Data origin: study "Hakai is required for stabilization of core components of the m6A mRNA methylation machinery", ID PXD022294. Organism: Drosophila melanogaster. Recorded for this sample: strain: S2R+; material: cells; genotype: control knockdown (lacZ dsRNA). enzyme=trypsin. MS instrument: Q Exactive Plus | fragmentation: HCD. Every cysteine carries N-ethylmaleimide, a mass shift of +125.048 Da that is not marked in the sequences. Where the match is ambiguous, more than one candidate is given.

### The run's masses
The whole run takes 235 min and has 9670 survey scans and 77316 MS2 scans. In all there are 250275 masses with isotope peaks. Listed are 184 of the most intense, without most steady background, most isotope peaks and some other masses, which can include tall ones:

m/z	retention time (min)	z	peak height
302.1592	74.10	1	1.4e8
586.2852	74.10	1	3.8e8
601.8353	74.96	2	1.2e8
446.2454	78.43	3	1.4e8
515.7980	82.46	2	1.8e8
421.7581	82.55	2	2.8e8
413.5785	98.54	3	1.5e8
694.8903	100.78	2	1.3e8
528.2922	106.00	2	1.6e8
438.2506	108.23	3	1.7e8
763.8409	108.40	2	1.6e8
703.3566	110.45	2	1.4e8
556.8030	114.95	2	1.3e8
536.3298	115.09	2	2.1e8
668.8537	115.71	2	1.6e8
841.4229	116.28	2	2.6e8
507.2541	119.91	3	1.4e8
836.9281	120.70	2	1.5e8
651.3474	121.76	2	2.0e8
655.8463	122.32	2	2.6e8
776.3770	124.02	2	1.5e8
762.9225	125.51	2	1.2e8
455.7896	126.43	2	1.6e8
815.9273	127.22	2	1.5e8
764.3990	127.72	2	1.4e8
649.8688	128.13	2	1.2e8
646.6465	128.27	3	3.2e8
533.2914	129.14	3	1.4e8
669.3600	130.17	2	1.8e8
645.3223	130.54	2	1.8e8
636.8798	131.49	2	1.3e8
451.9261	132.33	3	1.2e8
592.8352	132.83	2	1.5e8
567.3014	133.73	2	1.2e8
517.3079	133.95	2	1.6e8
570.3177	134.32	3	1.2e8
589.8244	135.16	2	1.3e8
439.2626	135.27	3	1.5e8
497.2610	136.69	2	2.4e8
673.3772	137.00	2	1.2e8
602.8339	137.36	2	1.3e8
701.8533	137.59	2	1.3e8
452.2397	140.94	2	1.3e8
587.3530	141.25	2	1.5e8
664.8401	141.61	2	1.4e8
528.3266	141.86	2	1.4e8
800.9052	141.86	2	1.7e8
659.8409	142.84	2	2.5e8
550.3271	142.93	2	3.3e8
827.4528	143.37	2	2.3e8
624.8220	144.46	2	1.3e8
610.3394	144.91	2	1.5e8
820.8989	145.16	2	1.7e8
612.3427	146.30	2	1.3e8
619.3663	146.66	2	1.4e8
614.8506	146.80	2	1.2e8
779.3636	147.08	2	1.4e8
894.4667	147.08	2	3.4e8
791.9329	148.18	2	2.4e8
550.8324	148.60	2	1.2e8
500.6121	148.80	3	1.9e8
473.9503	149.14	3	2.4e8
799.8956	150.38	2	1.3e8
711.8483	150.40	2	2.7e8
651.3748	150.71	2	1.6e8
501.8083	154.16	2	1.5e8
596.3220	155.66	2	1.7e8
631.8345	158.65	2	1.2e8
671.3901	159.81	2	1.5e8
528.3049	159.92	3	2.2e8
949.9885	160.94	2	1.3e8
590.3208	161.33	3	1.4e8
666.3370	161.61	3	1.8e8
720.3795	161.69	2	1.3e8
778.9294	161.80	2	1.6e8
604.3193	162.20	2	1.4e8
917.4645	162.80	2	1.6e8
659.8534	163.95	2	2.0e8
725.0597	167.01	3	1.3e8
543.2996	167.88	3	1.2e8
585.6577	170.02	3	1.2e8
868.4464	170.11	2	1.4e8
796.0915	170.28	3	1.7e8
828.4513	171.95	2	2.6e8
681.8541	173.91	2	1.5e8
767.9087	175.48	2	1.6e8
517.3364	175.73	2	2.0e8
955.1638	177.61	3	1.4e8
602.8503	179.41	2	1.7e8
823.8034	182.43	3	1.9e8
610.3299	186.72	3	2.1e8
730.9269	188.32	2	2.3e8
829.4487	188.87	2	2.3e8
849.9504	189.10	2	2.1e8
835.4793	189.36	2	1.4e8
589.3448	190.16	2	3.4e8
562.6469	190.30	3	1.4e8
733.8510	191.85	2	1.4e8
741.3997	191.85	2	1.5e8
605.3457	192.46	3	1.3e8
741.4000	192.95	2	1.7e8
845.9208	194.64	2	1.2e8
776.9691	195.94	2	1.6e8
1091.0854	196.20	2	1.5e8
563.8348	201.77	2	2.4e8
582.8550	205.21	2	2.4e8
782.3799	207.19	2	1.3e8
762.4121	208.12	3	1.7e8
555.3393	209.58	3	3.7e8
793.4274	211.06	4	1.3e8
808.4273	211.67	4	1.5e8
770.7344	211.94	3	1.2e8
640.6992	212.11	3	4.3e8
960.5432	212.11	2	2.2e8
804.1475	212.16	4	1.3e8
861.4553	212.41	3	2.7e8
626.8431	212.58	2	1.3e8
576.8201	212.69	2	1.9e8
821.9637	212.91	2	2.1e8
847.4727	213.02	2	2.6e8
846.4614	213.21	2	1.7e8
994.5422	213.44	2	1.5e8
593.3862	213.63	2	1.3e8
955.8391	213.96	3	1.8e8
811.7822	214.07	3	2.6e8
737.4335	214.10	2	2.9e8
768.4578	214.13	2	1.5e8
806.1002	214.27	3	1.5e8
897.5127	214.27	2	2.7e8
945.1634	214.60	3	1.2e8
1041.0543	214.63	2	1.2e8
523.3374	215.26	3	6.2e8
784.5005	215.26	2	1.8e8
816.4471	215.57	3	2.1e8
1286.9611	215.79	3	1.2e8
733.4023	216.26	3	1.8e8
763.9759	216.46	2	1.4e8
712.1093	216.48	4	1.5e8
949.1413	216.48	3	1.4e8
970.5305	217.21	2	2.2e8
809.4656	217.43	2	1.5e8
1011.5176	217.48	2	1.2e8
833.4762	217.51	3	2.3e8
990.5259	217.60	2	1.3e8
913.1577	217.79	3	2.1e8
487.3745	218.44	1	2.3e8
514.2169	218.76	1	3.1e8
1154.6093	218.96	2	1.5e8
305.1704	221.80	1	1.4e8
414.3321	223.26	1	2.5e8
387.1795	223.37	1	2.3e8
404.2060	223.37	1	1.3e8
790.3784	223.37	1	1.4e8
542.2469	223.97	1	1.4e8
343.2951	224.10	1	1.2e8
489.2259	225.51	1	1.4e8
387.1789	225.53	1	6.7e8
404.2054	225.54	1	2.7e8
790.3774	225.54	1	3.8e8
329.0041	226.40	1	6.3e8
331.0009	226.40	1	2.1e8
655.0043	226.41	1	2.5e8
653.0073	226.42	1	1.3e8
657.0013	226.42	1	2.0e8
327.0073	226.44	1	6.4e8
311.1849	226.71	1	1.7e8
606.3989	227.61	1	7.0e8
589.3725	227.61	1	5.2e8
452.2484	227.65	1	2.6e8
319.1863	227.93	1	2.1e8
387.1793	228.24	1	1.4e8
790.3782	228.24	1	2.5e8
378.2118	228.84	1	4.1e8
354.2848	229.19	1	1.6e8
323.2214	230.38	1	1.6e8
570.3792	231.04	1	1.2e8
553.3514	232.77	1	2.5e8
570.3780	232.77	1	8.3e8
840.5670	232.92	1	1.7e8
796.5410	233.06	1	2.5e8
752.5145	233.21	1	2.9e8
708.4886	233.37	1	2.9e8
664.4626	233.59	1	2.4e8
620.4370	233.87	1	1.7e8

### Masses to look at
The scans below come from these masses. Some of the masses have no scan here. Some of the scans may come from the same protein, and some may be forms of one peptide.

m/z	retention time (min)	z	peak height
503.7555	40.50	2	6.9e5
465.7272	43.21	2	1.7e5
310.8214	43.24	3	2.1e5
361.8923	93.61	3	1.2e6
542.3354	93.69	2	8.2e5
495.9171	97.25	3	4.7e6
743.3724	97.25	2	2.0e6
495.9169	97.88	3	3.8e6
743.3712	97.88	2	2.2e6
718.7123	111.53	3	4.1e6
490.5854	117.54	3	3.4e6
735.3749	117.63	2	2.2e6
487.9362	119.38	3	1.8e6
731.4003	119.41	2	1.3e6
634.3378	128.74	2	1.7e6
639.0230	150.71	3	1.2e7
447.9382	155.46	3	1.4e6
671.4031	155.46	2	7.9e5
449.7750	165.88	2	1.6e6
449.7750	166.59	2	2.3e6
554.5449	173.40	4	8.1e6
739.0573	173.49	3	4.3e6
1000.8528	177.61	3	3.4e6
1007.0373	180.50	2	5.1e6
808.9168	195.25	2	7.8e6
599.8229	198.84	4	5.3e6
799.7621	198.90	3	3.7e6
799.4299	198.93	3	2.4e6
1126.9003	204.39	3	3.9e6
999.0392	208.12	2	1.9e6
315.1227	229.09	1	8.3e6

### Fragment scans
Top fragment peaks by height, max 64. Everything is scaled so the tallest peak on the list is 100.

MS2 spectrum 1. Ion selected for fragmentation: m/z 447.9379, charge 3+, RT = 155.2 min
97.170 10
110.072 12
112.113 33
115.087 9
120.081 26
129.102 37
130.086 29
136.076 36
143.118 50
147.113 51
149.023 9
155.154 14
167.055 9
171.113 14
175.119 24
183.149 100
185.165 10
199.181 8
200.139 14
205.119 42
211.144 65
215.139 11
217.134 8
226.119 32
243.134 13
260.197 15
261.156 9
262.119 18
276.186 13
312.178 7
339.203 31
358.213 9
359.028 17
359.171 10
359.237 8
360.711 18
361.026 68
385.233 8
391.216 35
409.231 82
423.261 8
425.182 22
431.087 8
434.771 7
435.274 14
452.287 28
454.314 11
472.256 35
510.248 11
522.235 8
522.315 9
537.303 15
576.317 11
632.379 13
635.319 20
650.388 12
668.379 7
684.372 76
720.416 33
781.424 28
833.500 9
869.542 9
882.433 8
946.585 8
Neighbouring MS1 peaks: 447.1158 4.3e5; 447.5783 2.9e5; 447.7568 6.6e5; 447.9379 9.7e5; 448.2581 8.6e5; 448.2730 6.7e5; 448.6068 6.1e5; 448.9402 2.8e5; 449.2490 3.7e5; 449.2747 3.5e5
Hits:
1) GLPQIIPTLPHR - secure, 99%
Interpreted peaks: 110.072 is imm. H, 143.118 is a2, 171.113 is b2, 175.119 is y1, 205.119 is y3^2, 312.178 is y2, 339.203 is LPQ internal, 360.711 is y6^2, 409.231 is y3, 452.287 is LPQI internal, 522.315 is y4, 650.388 is PQIIPT internal, 720.416 is y6, 833.500 is y7, 946.585 is y8

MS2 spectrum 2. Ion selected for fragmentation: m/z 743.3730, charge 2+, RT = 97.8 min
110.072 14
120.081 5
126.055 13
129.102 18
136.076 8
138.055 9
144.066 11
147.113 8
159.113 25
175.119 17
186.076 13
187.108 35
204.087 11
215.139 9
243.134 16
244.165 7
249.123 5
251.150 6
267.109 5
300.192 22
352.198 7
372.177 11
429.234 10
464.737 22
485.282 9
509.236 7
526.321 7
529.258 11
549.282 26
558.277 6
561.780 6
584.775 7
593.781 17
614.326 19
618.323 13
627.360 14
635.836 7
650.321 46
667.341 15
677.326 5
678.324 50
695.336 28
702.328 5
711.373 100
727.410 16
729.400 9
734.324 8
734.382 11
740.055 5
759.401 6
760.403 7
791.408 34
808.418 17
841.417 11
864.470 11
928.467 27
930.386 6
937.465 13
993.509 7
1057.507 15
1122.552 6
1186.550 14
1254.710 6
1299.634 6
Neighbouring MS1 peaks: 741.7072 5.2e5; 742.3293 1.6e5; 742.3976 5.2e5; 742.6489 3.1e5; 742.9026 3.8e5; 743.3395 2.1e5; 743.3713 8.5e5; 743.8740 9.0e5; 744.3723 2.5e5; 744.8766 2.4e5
Hits:
1) SVLEEHIEGGM[+15.9949]LR - secure, 99%
Interpreted peaks: 110.072 is imm. H, 159.113 is a2, 175.119 is y1, 187.108 is b2, 215.139 is LE-CO internal, 243.134 is LE internal, 251.150 is HI internal, 267.109 is EH internal, 300.192 is b3, 372.177 is LEE internal, 429.234 is b4, 464.737 is y8^2, 485.282 is y5-CH4SO, 509.236 is LEEH internal, 529.258 is y9^2, 549.282 is y5, 558.277 is b5, 561.780 is y10-CH4SO^2, 584.775 is y10-H2O^2, 593.781 is y10^2, 614.326 is y6-CH4SO, 618.323 is y11-CH4SO^2, 650.321 is y11^2, 667.341 is a6, 677.326 is b6-H2O, 678.324 is y6, 695.336 is b6, 711.373 is prec-CH4SO^2, 727.410 is y7-CH4SO, 791.408 is y7, 808.418 is b7, 864.470 is y8-CH4SO, 928.467 is y8, 937.465 is b8, 993.509 is y9-CH4SO, 1057.507 is y9, 1122.552 is y10-CH4SO, 1186.550 is y10, 1299.634 is y11

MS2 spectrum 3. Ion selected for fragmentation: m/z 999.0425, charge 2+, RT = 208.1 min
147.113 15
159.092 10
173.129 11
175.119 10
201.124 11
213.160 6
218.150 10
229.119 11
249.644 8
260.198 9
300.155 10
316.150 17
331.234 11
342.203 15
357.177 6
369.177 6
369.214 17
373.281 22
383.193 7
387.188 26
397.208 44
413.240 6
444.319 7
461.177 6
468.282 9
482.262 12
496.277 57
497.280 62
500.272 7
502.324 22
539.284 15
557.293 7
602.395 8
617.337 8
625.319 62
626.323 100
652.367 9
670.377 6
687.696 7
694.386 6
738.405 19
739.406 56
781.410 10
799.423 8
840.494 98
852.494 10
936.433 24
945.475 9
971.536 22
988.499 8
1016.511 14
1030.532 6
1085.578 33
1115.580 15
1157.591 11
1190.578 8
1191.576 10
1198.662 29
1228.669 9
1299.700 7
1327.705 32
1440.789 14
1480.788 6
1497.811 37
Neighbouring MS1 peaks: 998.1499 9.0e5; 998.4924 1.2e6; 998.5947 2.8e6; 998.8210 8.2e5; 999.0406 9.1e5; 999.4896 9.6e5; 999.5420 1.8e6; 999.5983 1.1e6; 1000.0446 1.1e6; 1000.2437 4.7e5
Hits:
1) TVDALGLELNMPGNQLLAK - secure, 99%
Interpreted peaks: 147.113 is y1, 173.129 is a2, 201.124 is b2, 218.150 is y2, 300.155 is DAL internal, 316.150 is b3, 331.234 is y3, 357.177 is ELN internal, 369.177 is b4-H2O, 387.188 is b4, 413.240 is LGLE internal, 444.319 is y4, 482.262 is b5-H2O, 500.272 is b5, 539.284 is b6-H2O, 557.293 is b6, 652.367 is b7-H2O, 670.377 is b7, 781.410 is b8-H2O, 799.423 is b8, 840.494 is y8, 971.536 is y9, 1085.578 is y10, 1157.591 is b11, 1198.662 is y11, 1327.705 is y12, 1440.789 is y13, 1480.788 is y14-NH3, 1497.811 is y14

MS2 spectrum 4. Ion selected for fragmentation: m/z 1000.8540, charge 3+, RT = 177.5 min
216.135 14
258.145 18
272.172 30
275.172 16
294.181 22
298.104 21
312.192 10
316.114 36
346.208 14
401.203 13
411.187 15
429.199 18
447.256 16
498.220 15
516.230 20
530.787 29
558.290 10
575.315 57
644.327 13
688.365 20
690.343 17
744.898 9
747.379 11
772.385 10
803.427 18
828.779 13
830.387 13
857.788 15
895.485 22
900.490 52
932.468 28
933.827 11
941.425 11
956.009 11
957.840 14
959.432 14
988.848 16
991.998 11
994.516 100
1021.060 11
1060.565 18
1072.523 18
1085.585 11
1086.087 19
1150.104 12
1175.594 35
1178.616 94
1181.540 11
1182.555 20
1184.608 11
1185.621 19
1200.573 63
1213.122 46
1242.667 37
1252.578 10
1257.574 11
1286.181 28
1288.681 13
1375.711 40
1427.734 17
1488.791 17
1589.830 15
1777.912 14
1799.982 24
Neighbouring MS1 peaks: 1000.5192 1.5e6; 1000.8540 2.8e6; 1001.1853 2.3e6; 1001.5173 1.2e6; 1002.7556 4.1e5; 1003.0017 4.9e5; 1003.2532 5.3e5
Hits:
1) EADLSKGEELQPLTLSLDKELDQTAQK via the M+1 peak - secure, 99%
Interpreted peaks: 216.135 is SK internal, 258.145 is y2-NH3, 275.172 is y2, 294.181 is PLT-H2O internal, 298.104 is b3-H2O, 312.192 is PLT internal, 316.114 is b3, 346.208 is y3, 401.203 is a4, 411.187 is b4-H2O, 429.199 is b4, 447.256 is y4, 498.220 is b5-H2O, 516.230 is b5, 530.787 is y9^2, 558.290 is y5-NH3, 575.315 is y5, 644.327 is b6, 688.365 is y12^2, 690.343 is y6, 744.898 is y13^2, 747.379 is b14-H2O^2, 803.427 is y7, 830.387 is b8, 895.485 is y24^3, 900.490 is y16^2, 932.468 is y8, 933.827 is y25^3, 941.425 is b9-H2O, 956.009 is y17-NH3^2, 959.432 is b9, 994.516 is prec-H2O^3, 1021.060 is y18^2, 1060.565 is y9, 1072.523 is b10, 1085.585 is y19^2, 1086.087 is y19^2+i, 1150.104 is y20^2, 1175.594 is y10, 1178.616 is y21^2, 1182.555 is b11-H2O, 1200.573 is b11, 1213.122 is b22^2, 1242.667 is y22^2, 1286.181 is y23^2, 1288.681 is y11, 1375.711 is y12, 1488.791 is y13, 1589.830 is y14, 1799.982 is y16

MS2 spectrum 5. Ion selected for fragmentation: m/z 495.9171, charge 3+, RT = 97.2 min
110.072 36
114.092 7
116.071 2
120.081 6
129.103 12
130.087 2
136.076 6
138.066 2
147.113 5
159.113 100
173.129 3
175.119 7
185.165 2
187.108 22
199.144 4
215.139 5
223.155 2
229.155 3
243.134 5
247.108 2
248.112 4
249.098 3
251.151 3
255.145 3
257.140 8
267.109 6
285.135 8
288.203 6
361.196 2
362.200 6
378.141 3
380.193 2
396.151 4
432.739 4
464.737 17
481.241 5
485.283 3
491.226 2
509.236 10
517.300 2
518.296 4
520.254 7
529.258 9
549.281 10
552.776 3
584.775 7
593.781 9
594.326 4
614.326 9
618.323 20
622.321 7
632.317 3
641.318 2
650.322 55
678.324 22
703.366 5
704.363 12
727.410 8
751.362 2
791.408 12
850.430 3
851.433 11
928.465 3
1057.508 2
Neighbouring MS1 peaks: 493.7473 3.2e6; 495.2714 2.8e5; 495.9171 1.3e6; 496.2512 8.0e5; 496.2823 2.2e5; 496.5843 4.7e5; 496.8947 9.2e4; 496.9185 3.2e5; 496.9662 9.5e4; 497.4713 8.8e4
The same neutral mass as scan 2, in a different charge state. Shared peaks include that scan's y6, y7, y8, y8^2, y9, y9^2, y10^2 and y11^2.
Hits:
1) SVLEEHIEGGM[+15.9949]LR - secure, 99%
Interpreted peaks: 110.072 is imm. H, 159.113 is a2, 175.119 is y1, 187.108 is b2, 215.139 is LE-CO internal, 223.155 is HI-CO internal, 243.134 is LE internal, 249.098 is EH-H2O internal, 251.151 is HI internal, 267.109 is EH internal, 288.203 is y2, 378.141 is EEH-H2O internal, 380.193 is EHI internal, 396.151 is EEH internal, 432.739 is y8-CH4SO^2, 464.737 is y8^2, 485.283 is y5-CH4SO, 509.236 is LEEH internal, 520.254 is y9-H2O^2, 529.258 is y9^2, 549.281 is y5, 584.775 is y10-H2O^2, 593.781 is y10^2, 614.326 is y6-CH4SO, 618.323 is y11-CH4SO^2, 641.318 is y11-H2O^2, 650.322 is y11^2, 678.324 is y6, 727.410 is y7-CH4SO, 791.408 is y7, 928.465 is y8, 1057.508 is y9

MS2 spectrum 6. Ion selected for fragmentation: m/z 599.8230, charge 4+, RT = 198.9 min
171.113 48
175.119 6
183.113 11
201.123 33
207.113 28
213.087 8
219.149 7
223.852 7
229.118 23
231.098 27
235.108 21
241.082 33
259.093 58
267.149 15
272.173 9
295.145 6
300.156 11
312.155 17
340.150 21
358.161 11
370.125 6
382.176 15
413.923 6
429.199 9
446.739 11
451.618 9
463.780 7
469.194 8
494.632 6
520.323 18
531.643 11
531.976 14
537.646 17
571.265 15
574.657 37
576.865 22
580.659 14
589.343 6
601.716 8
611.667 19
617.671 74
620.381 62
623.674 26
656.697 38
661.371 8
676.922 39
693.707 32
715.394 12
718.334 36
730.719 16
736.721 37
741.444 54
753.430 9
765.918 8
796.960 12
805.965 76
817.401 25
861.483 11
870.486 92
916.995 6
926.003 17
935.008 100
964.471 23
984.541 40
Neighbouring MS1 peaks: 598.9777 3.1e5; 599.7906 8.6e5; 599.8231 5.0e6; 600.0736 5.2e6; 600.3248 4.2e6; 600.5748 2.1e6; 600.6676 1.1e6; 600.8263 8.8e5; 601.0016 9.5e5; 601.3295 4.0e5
Hits:
1) GIEEVEEEELSLLKEQIRPR - secure, 99%
Interpreted peaks: 171.113 is b2, 175.119 is y1, 183.113 is LS-H2O internal, 201.123 is LS internal, 229.118 is EV internal, 231.098 is EE-CO internal, 241.082 is EE-H2O internal, 259.093 is EE internal, 272.173 is y2, 300.156 is b3, 340.150 is EEV-H2O internal, 358.161 is EEV internal, 413.923 is y10^3, 429.199 is b4, 451.618 is y11^3, 463.780 is y7^2, 494.632 is y12^3, 520.323 is y8^2, 537.646 is y13^3, 576.865 is y9^2, 580.659 is y14^3, 620.381 is y10^2, 623.674 is y15^3, 656.697 is y16^3, 676.922 is y11^2, 741.444 is y12^2, 796.960 is y13-H2O^2, 805.965 is y13^2, 861.483 is y14-H2O^2, 870.486 is y14^2, 926.003 is y15-H2O^2, 935.008 is y15^2, 984.541 is y16^2

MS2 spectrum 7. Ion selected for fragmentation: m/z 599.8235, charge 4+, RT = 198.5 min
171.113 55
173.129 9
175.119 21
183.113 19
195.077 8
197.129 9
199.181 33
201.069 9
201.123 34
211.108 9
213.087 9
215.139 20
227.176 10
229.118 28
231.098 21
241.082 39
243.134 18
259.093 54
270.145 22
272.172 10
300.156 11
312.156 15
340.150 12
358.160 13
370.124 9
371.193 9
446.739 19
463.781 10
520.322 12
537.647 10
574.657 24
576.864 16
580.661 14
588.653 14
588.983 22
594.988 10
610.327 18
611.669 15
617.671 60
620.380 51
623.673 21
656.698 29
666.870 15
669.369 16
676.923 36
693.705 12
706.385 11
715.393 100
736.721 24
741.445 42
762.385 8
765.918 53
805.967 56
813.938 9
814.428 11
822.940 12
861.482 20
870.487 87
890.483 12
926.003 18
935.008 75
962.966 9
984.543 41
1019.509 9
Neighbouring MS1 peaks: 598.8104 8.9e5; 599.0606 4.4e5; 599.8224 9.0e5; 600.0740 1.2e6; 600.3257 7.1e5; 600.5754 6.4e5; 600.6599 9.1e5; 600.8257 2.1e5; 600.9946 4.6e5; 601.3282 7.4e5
Same precursor as scan 6 and at about the same time. Recurring here: that scan's y13^2, y13^3, y14^2, y14^3, y15^2, y15^3, y16^2 and y16^3.
Hits:
1) GIEEVEEEELSLLKEQIRPR - secure, 99%
Interpreted peaks: 171.113 is b2, 173.129 is LS-CO internal, 175.119 is y1, 183.113 is LS-H2O internal, 199.181 is LL-CO internal, 201.123 is LS internal, 211.108 is EV-H2O internal, 215.139 is IE-CO internal, 227.176 is LL internal, 229.118 is EV internal, 231.098 is EE-CO internal, 241.082 is EE-H2O internal, 243.134 is IE internal, 259.093 is EE internal, 272.172 is y2, 300.156 is b3, 340.150 is EEV-H2O internal, 358.160 is EEV internal, 371.193 is EQI internal, 463.781 is y7^2, 520.322 is y8^2, 537.647 is y13^3, 576.864 is y9^2, 580.661 is y14^3, 620.380 is y10^2, 623.673 is y15^3, 656.698 is y16^3, 676.923 is y11^2, 741.445 is y12^2, 805.967 is y13^2, 861.482 is y14-H2O^2, 870.487 is y14^2, 926.003 is y15-H2O^2, 935.008 is y15^2, 984.543 is y16^2

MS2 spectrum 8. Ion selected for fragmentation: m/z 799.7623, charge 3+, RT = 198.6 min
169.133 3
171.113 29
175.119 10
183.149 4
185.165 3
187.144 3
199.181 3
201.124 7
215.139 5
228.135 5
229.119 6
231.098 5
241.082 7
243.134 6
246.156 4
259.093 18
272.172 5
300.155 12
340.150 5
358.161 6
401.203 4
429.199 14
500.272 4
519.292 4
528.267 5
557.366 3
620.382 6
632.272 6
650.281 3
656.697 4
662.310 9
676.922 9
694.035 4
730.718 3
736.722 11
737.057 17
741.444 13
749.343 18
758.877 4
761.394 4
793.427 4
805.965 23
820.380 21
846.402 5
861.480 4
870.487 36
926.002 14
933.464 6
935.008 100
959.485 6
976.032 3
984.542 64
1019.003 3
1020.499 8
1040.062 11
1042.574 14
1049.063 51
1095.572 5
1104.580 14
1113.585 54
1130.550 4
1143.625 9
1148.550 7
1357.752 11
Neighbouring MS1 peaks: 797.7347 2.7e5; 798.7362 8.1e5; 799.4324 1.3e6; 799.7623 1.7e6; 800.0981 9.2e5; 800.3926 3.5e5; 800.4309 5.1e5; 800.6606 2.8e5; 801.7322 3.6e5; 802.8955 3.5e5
Hits:
1) GIEEVEEEELSLLKEQIRPR via the M+1 peak - secure, 99%
Interpreted peaks: 171.113 is b2, 175.119 is y1, 201.124 is LS internal, 215.139 is IE-CO internal, 229.119 is EV internal, 231.098 is EE-CO internal, 241.082 is EE-H2O internal, 243.134 is IE internal, 259.093 is EE internal, 272.172 is y2, 300.155 is b3, 340.150 is EEV-H2O internal, 358.161 is EEV internal, 401.203 is a4, 429.199 is b4, 500.272 is a5, 528.267 is b5, 620.382 is y10^2, 676.922 is y11^2, 741.444 is y12^2, 793.427 is prec-H2O^3, 805.965 is y13^2, 861.480 is y14-H2O^2, 870.487 is y14^2, 926.002 is y15-H2O^2, 935.008 is y15^2, 976.032 is y16-NH3^2, 984.542 is y16^2, 1040.062 is y17-H2O^2, 1049.063 is y17^2, 1104.580 is y18-H2O^2, 1113.585 is y18^2

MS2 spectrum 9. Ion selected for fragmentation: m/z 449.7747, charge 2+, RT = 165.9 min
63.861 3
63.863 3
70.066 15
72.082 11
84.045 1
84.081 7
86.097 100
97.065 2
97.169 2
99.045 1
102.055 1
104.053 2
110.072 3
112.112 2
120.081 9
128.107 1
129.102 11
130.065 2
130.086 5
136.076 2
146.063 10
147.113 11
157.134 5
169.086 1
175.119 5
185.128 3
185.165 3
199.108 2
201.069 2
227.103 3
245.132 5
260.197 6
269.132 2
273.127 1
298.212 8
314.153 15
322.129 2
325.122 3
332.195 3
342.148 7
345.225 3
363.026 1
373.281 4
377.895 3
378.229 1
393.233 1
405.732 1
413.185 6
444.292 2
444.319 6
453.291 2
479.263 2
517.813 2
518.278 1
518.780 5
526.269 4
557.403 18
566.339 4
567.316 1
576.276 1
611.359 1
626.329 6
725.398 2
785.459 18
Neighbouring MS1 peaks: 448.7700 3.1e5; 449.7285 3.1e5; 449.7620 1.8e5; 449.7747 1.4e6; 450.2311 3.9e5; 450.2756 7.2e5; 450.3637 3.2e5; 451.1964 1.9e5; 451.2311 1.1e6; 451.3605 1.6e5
Hits:
1) LCLALLK - secure, 99%
Interpreted peaks: 84.081 is imm. K-NH3, 86.097 is imm. L/I, 129.102 is y1-H2O, 130.086 is y1-NH3, 147.113 is y1, 157.134 is LA-CO internal, 185.128 is LA internal, 260.197 is y2, 298.212 is LAL internal, 314.153 is a2, 342.148 is b2, 373.281 is y3, 393.233 is y6^2, 413.185 is CLA internal, 444.319 is y4, 526.269 is b4, 557.403 is y5, 785.459 is y6

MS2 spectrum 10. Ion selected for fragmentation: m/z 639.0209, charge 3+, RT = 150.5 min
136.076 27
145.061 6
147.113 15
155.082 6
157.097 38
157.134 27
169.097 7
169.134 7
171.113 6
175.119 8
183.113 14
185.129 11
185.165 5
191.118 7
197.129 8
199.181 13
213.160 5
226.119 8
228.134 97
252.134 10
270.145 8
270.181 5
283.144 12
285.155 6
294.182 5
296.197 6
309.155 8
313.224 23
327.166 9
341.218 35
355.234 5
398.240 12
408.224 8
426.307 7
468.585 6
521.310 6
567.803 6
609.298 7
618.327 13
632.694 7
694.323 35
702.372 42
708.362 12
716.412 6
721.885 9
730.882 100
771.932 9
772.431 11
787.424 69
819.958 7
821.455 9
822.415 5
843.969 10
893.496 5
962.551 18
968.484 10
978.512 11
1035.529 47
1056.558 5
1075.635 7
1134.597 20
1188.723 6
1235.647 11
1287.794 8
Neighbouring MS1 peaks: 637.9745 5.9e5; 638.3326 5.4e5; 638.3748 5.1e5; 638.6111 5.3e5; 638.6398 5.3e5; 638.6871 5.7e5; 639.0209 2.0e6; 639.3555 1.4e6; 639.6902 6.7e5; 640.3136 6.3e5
Hits: unidentified

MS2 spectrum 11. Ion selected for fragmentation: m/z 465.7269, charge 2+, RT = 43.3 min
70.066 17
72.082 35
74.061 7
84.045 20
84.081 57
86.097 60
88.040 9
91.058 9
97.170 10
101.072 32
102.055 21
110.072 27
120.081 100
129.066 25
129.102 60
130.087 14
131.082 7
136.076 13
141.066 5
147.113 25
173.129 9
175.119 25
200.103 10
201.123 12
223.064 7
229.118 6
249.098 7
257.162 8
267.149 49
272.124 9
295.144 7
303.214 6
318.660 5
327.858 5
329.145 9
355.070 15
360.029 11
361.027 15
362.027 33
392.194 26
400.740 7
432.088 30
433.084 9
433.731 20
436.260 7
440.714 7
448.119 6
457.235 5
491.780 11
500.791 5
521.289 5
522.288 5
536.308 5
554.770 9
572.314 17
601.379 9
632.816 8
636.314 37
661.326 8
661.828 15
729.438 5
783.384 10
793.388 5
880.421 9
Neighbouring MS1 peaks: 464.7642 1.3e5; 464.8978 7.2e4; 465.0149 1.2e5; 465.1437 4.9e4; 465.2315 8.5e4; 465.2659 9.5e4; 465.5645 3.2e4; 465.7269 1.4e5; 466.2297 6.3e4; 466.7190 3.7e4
Hits:
1) FFDAM[+15.9949]KR - secure, 98%
Interpreted peaks: 84.081 is imm. K-NH3, 88.040 is imm. D, 120.081 is imm. F, 175.119 is y1, 267.149 is a2, 295.144 is b2, 303.214 is y2, 318.660 is y5^2, 392.194 is y6^2, 433.731 is prec-CH4SO^2, 521.289 is y4, 572.314 is y5-CH4SO, 636.314 is y5, 783.384 is y6

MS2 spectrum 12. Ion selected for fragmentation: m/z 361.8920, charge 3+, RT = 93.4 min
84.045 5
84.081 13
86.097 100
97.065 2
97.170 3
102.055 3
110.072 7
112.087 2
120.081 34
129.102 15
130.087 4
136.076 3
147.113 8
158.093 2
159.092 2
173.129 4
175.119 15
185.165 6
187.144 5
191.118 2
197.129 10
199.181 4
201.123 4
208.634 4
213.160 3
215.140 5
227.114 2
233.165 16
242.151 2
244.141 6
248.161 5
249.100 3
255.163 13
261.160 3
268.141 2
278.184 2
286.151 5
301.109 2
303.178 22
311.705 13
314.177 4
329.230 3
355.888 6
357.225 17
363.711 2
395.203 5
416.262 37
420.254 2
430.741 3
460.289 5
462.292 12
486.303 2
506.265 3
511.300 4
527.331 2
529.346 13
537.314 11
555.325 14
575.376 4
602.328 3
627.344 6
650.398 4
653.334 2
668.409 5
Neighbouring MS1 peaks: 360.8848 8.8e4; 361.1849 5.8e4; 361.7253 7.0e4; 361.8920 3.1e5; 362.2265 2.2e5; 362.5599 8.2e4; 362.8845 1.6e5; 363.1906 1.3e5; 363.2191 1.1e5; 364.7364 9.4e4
Hits:
1) SRIPTLLQR - secure, 99%
Interpreted peaks: 84.045 is imm. Q-NH3, 86.097 is imm. L/I, 112.087 is imm. R-NH3, 158.093 is y1-NH3, 175.119 is y1, 187.144 is TL-CO internal, 197.129 is TL-H2O internal, 208.634 is y3^2, 215.140 is TL internal, 227.114 is b2-NH3, 242.151 is LQ internal, 244.141 is b2, 286.151 is y2-NH3, 303.178 is y2, 329.230 is a3, 355.888 is prec-H2O^3, 357.225 is b3, 416.262 is y3, 527.331 is a5, 529.346 is y4, 537.314 is b5-H2O, 555.325 is b5, 650.398 is b6-H2O, 668.409 is b6

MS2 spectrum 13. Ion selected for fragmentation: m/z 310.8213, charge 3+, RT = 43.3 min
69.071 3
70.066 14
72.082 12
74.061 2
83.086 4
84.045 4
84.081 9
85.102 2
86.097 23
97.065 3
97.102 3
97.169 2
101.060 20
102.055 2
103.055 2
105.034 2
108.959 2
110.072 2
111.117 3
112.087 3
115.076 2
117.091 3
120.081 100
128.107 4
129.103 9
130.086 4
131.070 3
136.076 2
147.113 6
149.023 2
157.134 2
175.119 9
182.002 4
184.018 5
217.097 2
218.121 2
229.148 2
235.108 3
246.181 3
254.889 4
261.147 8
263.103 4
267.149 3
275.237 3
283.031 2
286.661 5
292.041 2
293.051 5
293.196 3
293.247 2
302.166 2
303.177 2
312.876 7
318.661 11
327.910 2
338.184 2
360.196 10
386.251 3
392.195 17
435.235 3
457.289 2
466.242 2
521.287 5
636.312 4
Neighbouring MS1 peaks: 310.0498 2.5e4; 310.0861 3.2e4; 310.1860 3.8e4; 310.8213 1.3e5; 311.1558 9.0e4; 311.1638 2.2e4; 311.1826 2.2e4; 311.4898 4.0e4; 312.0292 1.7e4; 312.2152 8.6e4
The same neutral mass as scan 11, in a different charge state and at about the same time. Shared peaks include scan 11's y1, y4, y5, y5^2 and y6^2.
Hits:
1) FFDAM[+15.9949]KR - secure, 98%
Interpreted peaks: 84.081 is imm. K-NH3, 112.087 is imm. R-NH3, 120.081 is imm. F, 175.119 is y1, 229.148 is y4-CH4SO^2, 261.147 is y4^2, 267.149 is a2, 286.661 is y5-CH4SO^2, 318.661 is y5^2, 360.196 is y6-CH4SO^2, 386.251 is y3-CH4SO, 392.195 is y6^2, 457.289 is y4-CH4SO, 521.287 is y4, 636.312 is y5

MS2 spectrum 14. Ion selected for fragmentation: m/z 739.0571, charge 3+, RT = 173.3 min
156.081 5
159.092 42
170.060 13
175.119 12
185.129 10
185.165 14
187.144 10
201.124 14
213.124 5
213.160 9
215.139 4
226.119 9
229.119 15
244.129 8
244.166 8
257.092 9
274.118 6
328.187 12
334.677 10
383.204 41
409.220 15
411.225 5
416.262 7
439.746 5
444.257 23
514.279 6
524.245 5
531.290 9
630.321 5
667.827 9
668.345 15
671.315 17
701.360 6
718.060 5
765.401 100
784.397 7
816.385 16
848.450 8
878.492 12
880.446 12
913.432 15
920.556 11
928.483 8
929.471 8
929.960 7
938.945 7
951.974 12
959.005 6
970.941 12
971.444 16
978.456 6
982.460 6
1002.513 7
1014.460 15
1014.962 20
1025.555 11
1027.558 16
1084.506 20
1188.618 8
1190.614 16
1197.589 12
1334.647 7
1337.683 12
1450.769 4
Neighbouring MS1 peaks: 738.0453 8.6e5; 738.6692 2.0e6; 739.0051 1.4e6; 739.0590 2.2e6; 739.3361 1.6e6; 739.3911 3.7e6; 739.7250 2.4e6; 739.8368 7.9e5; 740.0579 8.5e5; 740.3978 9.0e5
Hits:
1) VLDKPM[+15.9949]LDVYFLPHDLQR - secure, 99%
Interpreted peaks: 175.119 is y1, 185.165 is a2, 201.124 is LD-CO internal, 213.160 is b2, 229.119 is LD internal, 244.129 is DK internal, 328.187 is b3, 334.677 is y5^2, 383.204 is y6^2, 416.262 is y3, 439.746 is y7^2, 514.279 is b9^2, 531.290 is y4, 668.345 is y5, 765.401 is y6, 848.450 is y14-CH4SO^2, 878.492 is y7, 880.446 is y14^2, 928.483 is b8, 1025.555 is y8, 1027.558 is b9, 1188.618 is y9, 1190.614 is b10, 1337.683 is b11, 1450.769 is b12

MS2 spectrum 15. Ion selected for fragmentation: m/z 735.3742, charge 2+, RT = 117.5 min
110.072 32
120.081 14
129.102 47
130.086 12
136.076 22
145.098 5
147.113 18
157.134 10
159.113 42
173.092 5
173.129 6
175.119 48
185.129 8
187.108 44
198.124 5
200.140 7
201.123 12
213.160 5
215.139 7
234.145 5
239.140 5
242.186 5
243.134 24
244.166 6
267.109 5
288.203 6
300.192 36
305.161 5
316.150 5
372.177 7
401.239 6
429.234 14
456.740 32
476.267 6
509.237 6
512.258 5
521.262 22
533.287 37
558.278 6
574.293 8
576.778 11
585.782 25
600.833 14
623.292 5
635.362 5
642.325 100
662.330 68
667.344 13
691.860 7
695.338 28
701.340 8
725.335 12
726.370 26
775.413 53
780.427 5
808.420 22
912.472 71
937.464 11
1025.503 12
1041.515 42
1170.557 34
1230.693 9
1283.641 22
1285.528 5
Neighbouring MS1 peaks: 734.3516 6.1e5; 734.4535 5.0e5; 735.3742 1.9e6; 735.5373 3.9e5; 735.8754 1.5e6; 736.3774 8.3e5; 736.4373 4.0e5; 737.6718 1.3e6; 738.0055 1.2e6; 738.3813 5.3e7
Relative to scan 5, the neutral mass is about 16.00 Da lighter. The peaks in common include scan 5's b2, y1 and y2. Moved by the same mass, divided by the ion's charge: scan 5's y5 to 533.287, y6 to 662.330, y7 to 775.413, y8 to 912.472, y8^2 to 456.740.
Hits:
1) SVLEEHIEGGMLR - secure, 99%
Interpreted peaks: 110.072 is imm. H, 159.113 is a2, 175.119 is y1, 187.108 is b2, 213.160 is VL internal, 215.139 is LE-CO internal, 243.134 is LE internal, 267.109 is EH internal, 288.203 is y2, 300.192 is b3, 372.177 is LEE internal, 401.239 is a4, 429.234 is b4, 456.740 is y8^2, 476.267 is y4, 509.237 is LEEH internal, 512.258 is y9-H2O^2, 521.262 is y9^2, 533.287 is y5, 558.278 is b5, 576.778 is y10-H2O^2, 585.782 is y10^2, 642.325 is y11^2, 662.330 is y6, 667.344 is a6, 691.860 is y12^2, 695.338 is b6, 726.370 is prec-H2O^2, 775.413 is y7, 780.427 is a7, 808.420 is b7, 912.472 is y8, 937.464 is b8, 1041.515 is y9, 1170.557 is y10, 1283.641 is y11

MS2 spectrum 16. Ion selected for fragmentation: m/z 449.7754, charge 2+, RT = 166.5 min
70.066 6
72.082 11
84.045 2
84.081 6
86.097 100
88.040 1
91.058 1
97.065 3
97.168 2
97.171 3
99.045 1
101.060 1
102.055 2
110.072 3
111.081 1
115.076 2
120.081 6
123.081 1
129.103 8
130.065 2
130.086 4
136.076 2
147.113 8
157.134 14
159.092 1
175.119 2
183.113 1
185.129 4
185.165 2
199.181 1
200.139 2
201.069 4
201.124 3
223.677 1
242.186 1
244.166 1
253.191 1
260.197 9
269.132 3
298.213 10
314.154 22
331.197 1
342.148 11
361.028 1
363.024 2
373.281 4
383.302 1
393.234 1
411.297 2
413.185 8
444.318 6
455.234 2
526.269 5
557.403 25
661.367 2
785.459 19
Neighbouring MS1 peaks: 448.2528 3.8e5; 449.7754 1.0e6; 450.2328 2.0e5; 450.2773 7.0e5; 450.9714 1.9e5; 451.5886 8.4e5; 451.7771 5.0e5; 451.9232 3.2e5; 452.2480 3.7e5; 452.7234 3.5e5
Same precursor as scan 9. The peaks in common include that scan's b4, y1, y2, y3, y4, y5, y6 and y6^2.
Hits:
1) LCLALLK - secure, 99%
Interpreted peaks: 84.081 is imm. K-NH3, 86.097 is imm. L/I, 129.103 is y1-H2O, 130.086 is y1-NH3, 147.113 is y1, 157.134 is LA-CO internal, 185.129 is LA internal, 242.186 is y2-H2O, 260.197 is y2, 298.213 is LAL internal, 314.154 is a2, 342.148 is b2, 373.281 is y3, 393.234 is y6^2, 411.297 is LALL internal, 413.185 is CLA internal, 444.318 is y4, 455.234 is b3, 526.269 is b4, 557.403 is y5, 785.459 is y6

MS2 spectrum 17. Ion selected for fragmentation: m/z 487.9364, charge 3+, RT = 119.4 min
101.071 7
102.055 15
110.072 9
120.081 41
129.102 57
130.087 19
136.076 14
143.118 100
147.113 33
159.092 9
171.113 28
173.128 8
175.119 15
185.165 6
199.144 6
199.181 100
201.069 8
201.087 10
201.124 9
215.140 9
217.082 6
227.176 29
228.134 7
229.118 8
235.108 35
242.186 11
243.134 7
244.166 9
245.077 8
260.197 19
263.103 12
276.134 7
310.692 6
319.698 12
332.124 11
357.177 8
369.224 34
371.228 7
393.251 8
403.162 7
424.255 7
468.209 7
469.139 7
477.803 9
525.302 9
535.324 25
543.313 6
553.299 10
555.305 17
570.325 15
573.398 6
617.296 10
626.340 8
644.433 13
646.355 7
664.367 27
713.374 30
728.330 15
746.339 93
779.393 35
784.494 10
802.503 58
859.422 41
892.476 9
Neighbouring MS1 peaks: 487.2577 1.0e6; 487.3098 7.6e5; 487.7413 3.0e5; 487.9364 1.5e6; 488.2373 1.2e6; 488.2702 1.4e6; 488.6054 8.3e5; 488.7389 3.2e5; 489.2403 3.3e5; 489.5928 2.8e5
Hits:
1) LKAEQLDEFQIK - secure, 99%
Interpreted peaks: 101.071 is imm. Q, 102.055 is imm. E, 120.081 is imm. F, 129.102 is y1-H2O, 130.087 is y1-NH3, 147.113 is y1, 242.186 is b2, 260.197 is y2, 357.177 is QLD internal, 371.228 is y3-NH3, 424.255 is b4-H2O, 535.324 is y4, 553.299 is b5-NH3, 570.325 is b5, 646.355 is y5-H2O, 664.367 is y5, 779.393 is y6, 892.476 is y7
Probably co-isolated: GIGTAVTLIK (2+, m/z 486.81): 171.113 is b2, 228.134 is b3, 573.398 is y5, 644.433 is y6, 802.503 is y8

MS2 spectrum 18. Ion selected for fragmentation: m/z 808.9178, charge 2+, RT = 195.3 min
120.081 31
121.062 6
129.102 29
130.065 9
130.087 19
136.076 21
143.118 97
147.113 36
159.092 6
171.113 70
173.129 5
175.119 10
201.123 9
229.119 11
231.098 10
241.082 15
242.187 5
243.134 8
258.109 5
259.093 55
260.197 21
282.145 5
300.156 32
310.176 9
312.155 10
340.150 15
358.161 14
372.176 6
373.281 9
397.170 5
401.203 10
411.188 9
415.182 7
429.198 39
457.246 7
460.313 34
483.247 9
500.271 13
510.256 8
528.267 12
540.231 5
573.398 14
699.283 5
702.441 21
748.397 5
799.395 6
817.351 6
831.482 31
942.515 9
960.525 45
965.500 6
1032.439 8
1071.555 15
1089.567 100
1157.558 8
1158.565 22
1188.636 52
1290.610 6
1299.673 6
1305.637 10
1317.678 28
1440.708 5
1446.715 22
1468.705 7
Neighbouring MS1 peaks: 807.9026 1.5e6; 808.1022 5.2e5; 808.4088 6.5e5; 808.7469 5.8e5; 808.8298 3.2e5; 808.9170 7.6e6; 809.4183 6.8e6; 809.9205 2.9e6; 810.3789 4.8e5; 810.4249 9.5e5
Compared with scan 6, the neutral mass is about 779.44 Da lighter. Recurring here: scan 6's b2, b3 and b4.
Hits:
1) GIEEVEEEELSLLK - secure, 99%
Interpreted peaks: 129.102 is y1-H2O, 130.087 is y1-NH3, 143.118 is a2, 147.113 is y1, 171.113 is b2, 173.129 is LS-CO internal, 201.123 is LS internal, 229.119 is EV internal, 231.098 is EE-CO internal, 241.082 is EE-H2O internal, 242.187 is y2-H2O, 243.134 is IE internal, 259.093 is EE internal, 260.197 is y2, 282.145 is b3-H2O, 300.156 is b3, 340.150 is EEV-H2O internal, 358.161 is EEV internal, 372.176 is IEE internal, 373.281 is y3, 401.203 is a4, 411.188 is b4-H2O, 429.198 is b4, 460.313 is y4, 500.271 is a5, 510.256 is b5-H2O, 528.267 is b5, 573.398 is y5, 702.441 is y6, 831.482 is y7, 942.515 is y8-H2O, 960.525 is y8, 1071.555 is y9-H2O, 1089.567 is y9, 1188.636 is y10, 1299.673 is y11-H2O, 1317.678 is y11, 1446.715 is y12

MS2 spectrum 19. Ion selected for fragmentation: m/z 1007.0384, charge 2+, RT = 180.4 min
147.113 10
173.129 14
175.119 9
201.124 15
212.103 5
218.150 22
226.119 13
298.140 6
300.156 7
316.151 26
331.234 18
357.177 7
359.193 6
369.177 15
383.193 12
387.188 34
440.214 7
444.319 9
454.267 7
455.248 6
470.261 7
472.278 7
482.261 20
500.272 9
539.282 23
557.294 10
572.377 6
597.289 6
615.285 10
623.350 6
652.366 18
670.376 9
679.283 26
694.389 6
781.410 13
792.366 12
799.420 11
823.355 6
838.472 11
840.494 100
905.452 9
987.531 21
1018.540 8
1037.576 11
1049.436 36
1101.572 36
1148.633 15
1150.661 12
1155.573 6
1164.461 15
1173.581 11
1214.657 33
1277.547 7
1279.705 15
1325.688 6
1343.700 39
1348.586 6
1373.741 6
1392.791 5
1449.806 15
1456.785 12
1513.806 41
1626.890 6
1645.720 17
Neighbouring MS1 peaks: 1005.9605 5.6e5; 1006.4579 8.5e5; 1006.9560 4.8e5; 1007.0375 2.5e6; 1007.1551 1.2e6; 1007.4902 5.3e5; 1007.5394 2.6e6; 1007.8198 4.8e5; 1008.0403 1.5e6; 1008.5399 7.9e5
Relative to scan 3, the neutral mass is about 15.99 Da heavier. Recurring here: scan 3's b6, b7, b8, y1, y2, y3, y4 and y8. Shifted by that mass: scan 3's b11 to 1173.581, y9 to 987.531, y10 to 1101.572, y11 to 1214.657, y12 to 1343.700.
Hits:
1) TVDALGLELNM[+15.9949]PGNQLLAK - secure, 99%
Interpreted peaks: 147.113 is y1, 173.129 is a2, 201.124 is b2, 218.150 is y2, 298.140 is b3-H2O, 300.156 is DAL internal, 316.151 is b3, 331.234 is y3, 357.177 is ELN internal, 359.193 is a4, 369.177 is b4-H2O, 387.188 is b4, 444.319 is y4, 470.261 is LELN internal, 472.278 is a5, 482.261 is b5-H2O, 500.272 is b5, 539.282 is b6-H2O, 557.294 is b6, 572.377 is y5, 623.350 is PGNQLL internal, 652.366 is b7-H2O, 670.376 is b7, 781.410 is b8-H2O, 799.420 is b8, 840.494 is y8, 987.531 is y9, 1037.576 is y10-CH4SO, 1101.572 is y10, 1150.661 is y11-CH4SO, 1155.573 is b11-H2O, 1173.581 is b11, 1214.657 is y11, 1279.705 is y12-CH4SO, 1325.688 is y12-H2O, 1343.700 is y12, 1392.791 is y13-CH4SO, 1449.806 is y14-CH4SO, 1456.785 is y13, 1513.806 is y14, 1626.890 is y15
Probably co-isolated: FNQM[+15.9949]CDILLIGNGM[+15.9949]ER (2+, m/z 1005.96): 175.119 is y1, 679.283 is y6, 792.366 is y7, 905.452 is y8, 1018.540 is y9

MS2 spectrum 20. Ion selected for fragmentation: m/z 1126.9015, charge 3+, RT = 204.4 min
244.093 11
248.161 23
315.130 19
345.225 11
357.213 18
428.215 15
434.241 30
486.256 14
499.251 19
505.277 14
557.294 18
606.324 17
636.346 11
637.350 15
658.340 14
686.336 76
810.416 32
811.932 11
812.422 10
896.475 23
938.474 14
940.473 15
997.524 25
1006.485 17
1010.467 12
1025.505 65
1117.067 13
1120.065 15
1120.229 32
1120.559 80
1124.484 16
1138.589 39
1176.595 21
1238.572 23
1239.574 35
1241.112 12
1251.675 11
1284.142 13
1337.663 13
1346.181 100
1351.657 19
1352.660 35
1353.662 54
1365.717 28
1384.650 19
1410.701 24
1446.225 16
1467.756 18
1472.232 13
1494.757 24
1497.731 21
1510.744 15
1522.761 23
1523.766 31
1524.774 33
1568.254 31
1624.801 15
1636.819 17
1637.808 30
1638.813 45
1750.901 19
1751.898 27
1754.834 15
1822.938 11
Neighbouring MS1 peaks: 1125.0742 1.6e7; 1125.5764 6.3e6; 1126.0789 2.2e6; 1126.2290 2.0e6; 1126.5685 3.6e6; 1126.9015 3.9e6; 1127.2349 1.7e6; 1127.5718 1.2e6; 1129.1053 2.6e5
Hits: not identified

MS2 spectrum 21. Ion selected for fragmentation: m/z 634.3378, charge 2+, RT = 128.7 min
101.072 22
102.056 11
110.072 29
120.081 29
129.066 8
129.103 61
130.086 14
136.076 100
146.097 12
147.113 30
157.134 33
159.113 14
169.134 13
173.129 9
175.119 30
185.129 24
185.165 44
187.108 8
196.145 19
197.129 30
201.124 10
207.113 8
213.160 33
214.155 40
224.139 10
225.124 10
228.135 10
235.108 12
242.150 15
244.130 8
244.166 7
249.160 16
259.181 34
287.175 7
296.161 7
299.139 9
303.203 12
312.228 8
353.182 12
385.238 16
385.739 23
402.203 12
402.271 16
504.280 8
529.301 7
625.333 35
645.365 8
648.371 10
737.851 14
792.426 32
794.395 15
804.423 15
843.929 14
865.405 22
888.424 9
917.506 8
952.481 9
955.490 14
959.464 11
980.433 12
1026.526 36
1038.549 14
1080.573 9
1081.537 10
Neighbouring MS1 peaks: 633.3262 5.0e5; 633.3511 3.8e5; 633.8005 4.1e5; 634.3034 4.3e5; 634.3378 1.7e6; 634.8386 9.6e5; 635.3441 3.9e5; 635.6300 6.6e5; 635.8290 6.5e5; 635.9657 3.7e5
Hits:
1) QIAYFQDVGVK - secure, 99%
Interpreted peaks: 101.072 is a1, 120.081 is imm. F, 129.103 is y1-H2O, 130.086 is y1-NH3, 136.076 is imm. Y, 147.113 is y1, 214.155 is a2, 224.139 is b2-H2O, 225.124 is b2-NH3, 242.150 is b2, 296.161 is b3-NH3, 303.203 is y3, 402.271 is y4, 625.333 is prec-H2O^2, 792.426 is y7, 955.490 is y8, 1026.526 is y9

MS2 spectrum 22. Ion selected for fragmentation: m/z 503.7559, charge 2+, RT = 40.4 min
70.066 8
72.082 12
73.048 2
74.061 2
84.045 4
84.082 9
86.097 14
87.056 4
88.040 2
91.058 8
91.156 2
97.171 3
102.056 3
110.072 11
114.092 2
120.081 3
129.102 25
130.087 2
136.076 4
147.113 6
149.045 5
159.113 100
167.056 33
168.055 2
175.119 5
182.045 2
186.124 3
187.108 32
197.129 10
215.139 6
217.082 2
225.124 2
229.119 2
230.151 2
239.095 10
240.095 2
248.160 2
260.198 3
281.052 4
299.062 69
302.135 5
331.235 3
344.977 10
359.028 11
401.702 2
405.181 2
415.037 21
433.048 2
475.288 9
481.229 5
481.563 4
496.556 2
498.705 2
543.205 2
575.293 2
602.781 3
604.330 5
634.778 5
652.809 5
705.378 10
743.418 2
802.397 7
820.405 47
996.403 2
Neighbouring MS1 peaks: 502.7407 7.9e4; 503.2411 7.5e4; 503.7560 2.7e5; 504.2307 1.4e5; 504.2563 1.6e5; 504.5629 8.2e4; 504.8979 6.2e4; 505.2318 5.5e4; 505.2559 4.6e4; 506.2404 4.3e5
Hits:
1) SVDTEGSALK - secure, 99%
Interpreted peaks: 72.082 is imm. V, 74.061 is imm. T, 84.045 is imm. E-H2O, 84.082 is imm. K-NH3, 86.097 is imm. L/I, 88.040 is imm. D, 102.056 is imm. E, 129.102 is y1-H2O, 130.087 is y1-NH3, 147.113 is y1, 159.113 is a2, 187.108 is b2, 217.082 is DT internal, 260.198 is y2, 302.135 is b3, 331.235 is y3, 401.702 is y8-H2O^2, 475.288 is y5, 604.330 is y6, 705.378 is y7, 802.397 is y8-H2O, 820.405 is y8

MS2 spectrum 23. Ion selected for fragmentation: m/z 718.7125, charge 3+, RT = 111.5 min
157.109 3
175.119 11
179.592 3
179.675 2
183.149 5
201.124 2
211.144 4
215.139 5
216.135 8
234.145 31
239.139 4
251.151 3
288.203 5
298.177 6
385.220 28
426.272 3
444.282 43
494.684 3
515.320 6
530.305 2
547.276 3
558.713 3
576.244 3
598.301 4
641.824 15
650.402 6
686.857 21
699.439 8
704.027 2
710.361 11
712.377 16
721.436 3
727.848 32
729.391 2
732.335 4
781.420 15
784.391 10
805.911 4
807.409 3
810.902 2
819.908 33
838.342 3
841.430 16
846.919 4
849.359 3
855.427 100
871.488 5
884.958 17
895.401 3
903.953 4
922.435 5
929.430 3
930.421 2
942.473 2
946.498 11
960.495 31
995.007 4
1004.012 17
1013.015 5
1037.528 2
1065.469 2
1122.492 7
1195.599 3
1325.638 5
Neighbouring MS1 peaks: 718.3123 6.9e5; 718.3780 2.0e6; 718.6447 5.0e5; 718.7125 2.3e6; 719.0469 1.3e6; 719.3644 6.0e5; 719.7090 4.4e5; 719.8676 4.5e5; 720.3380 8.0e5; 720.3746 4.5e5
Hits:
1) RLDGPIETREDGDLAAPLSK via the M+1 peak - secure, 99%
Interpreted peaks: 183.149 is PI-CO internal, 201.124 is LS internal, 211.144 is PI internal, 216.135 is y2-H2O, 234.145 is y2, 298.177 is PLS internal, 385.220 is b3, 426.272 is y4-H2O, 444.282 is y4, 515.320 is y5, 641.824 is b11^2, 686.857 is y13^2, 699.439 is y7, 712.377 is prec-H2O^3, 727.848 is b13^2, 781.420 is b7, 784.391 is b14^2, 810.902 is b15-H2O^2, 819.908 is b15^2, 846.919 is b16-NH3^2, 855.427 is b16^2, 871.488 is y9, 884.958 is y17^2, 903.953 is b17^2, 942.473 is y18^2, 960.495 is b18^2, 995.007 is b19-H2O^2, 1004.012 is b19^2

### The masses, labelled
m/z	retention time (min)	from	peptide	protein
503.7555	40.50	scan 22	SVDTEGSALK	l(1)G0020
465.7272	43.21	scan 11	FFDAM[+15.9949]KR	l(1)G0020
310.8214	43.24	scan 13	FFDAM[+15.9949]KR	l(1)G0020
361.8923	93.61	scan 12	SRIPTLLQR	l(1)G0020
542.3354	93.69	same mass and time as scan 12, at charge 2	SRIPTLLQR	l(1)G0020
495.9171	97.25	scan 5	SVLEEHIEGGM[+15.9949]LR	l(1)G0020
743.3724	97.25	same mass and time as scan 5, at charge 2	SVLEEHIEGGM[+15.9949]LR	l(1)G0020
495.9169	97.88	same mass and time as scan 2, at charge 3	SVLEEHIEGGM[+15.9949]LR	l(1)G0020
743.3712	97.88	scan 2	SVLEEHIEGGM[+15.9949]LR	l(1)G0020
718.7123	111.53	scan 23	RLDGPIETREDGDLAAPLSK via the M+1 peak	l(1)G0020
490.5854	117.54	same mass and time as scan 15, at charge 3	SVLEEHIEGGMLR	l(1)G0020
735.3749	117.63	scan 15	SVLEEHIEGGMLR	l(1)G0020
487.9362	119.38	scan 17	LKAEQLDEFQIK	l(1)G0020
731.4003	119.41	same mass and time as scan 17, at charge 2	LKAEQLDEFQIK	l(1)G0020
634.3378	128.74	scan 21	QIAYFQDVGVK	LD39455p (Q9VAR0)
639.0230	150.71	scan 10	not assigned	-
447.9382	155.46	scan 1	GLPQIIPTLPHR	LD39455p (Q9VAR0)
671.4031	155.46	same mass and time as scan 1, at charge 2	GLPQIIPTLPHR	LD39455p (Q9VAR0)
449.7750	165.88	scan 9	LCLALLK	l(1)G0020
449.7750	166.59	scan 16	LCLALLK	l(1)G0020
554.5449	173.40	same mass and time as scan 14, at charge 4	VLDKPM[+15.9949]LDVYFLPHDLQR	l(1)G0020
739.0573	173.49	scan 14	VLDKPM[+15.9949]LDVYFLPHDLQR	l(1)G0020
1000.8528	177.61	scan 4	EADLSKGEELQPLTLSLDKELDQTAQK via the M+1 peak	l(1)G0020
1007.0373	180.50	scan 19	TVDALGLELNM[+15.9949]PGNQLLAK	l(1)G0020
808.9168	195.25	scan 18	GIEEVEEEELSLLK	l(1)G0020
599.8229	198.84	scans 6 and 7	GIEEVEEEELSLLKEQIRPR	l(1)G0020
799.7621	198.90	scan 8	GIEEVEEEELSLLKEQIRPR via the M+1 peak	l(1)G0020
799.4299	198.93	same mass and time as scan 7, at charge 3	GIEEVEEEELSLLKEQIRPR	l(1)G0020
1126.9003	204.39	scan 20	not assigned	-
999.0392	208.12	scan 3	TVDALGLELNMPGNQLLAK	l(1)G0020
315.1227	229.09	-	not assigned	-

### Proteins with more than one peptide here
- Scans 1 and 21: 2 peptides of LD39455p (Dmel\CG1951, Q9VAR0). These scans cover residues 310-320 and 342-353 of its 835 residues.
- Scans 2, 3, 4, 5, 6, 7, 8, 9, 11, 12, 13, 14, 15, 16, 17, 18, 19, 22 and 23: 12 peptides of RNA cytidine acetyltransferase (l(1)G0020, Q9W3C1). These scans cover residues 644-672, 759-765, 768-795, 847-872, 879-918, 930-941 and 971-990 of its 1008 residues.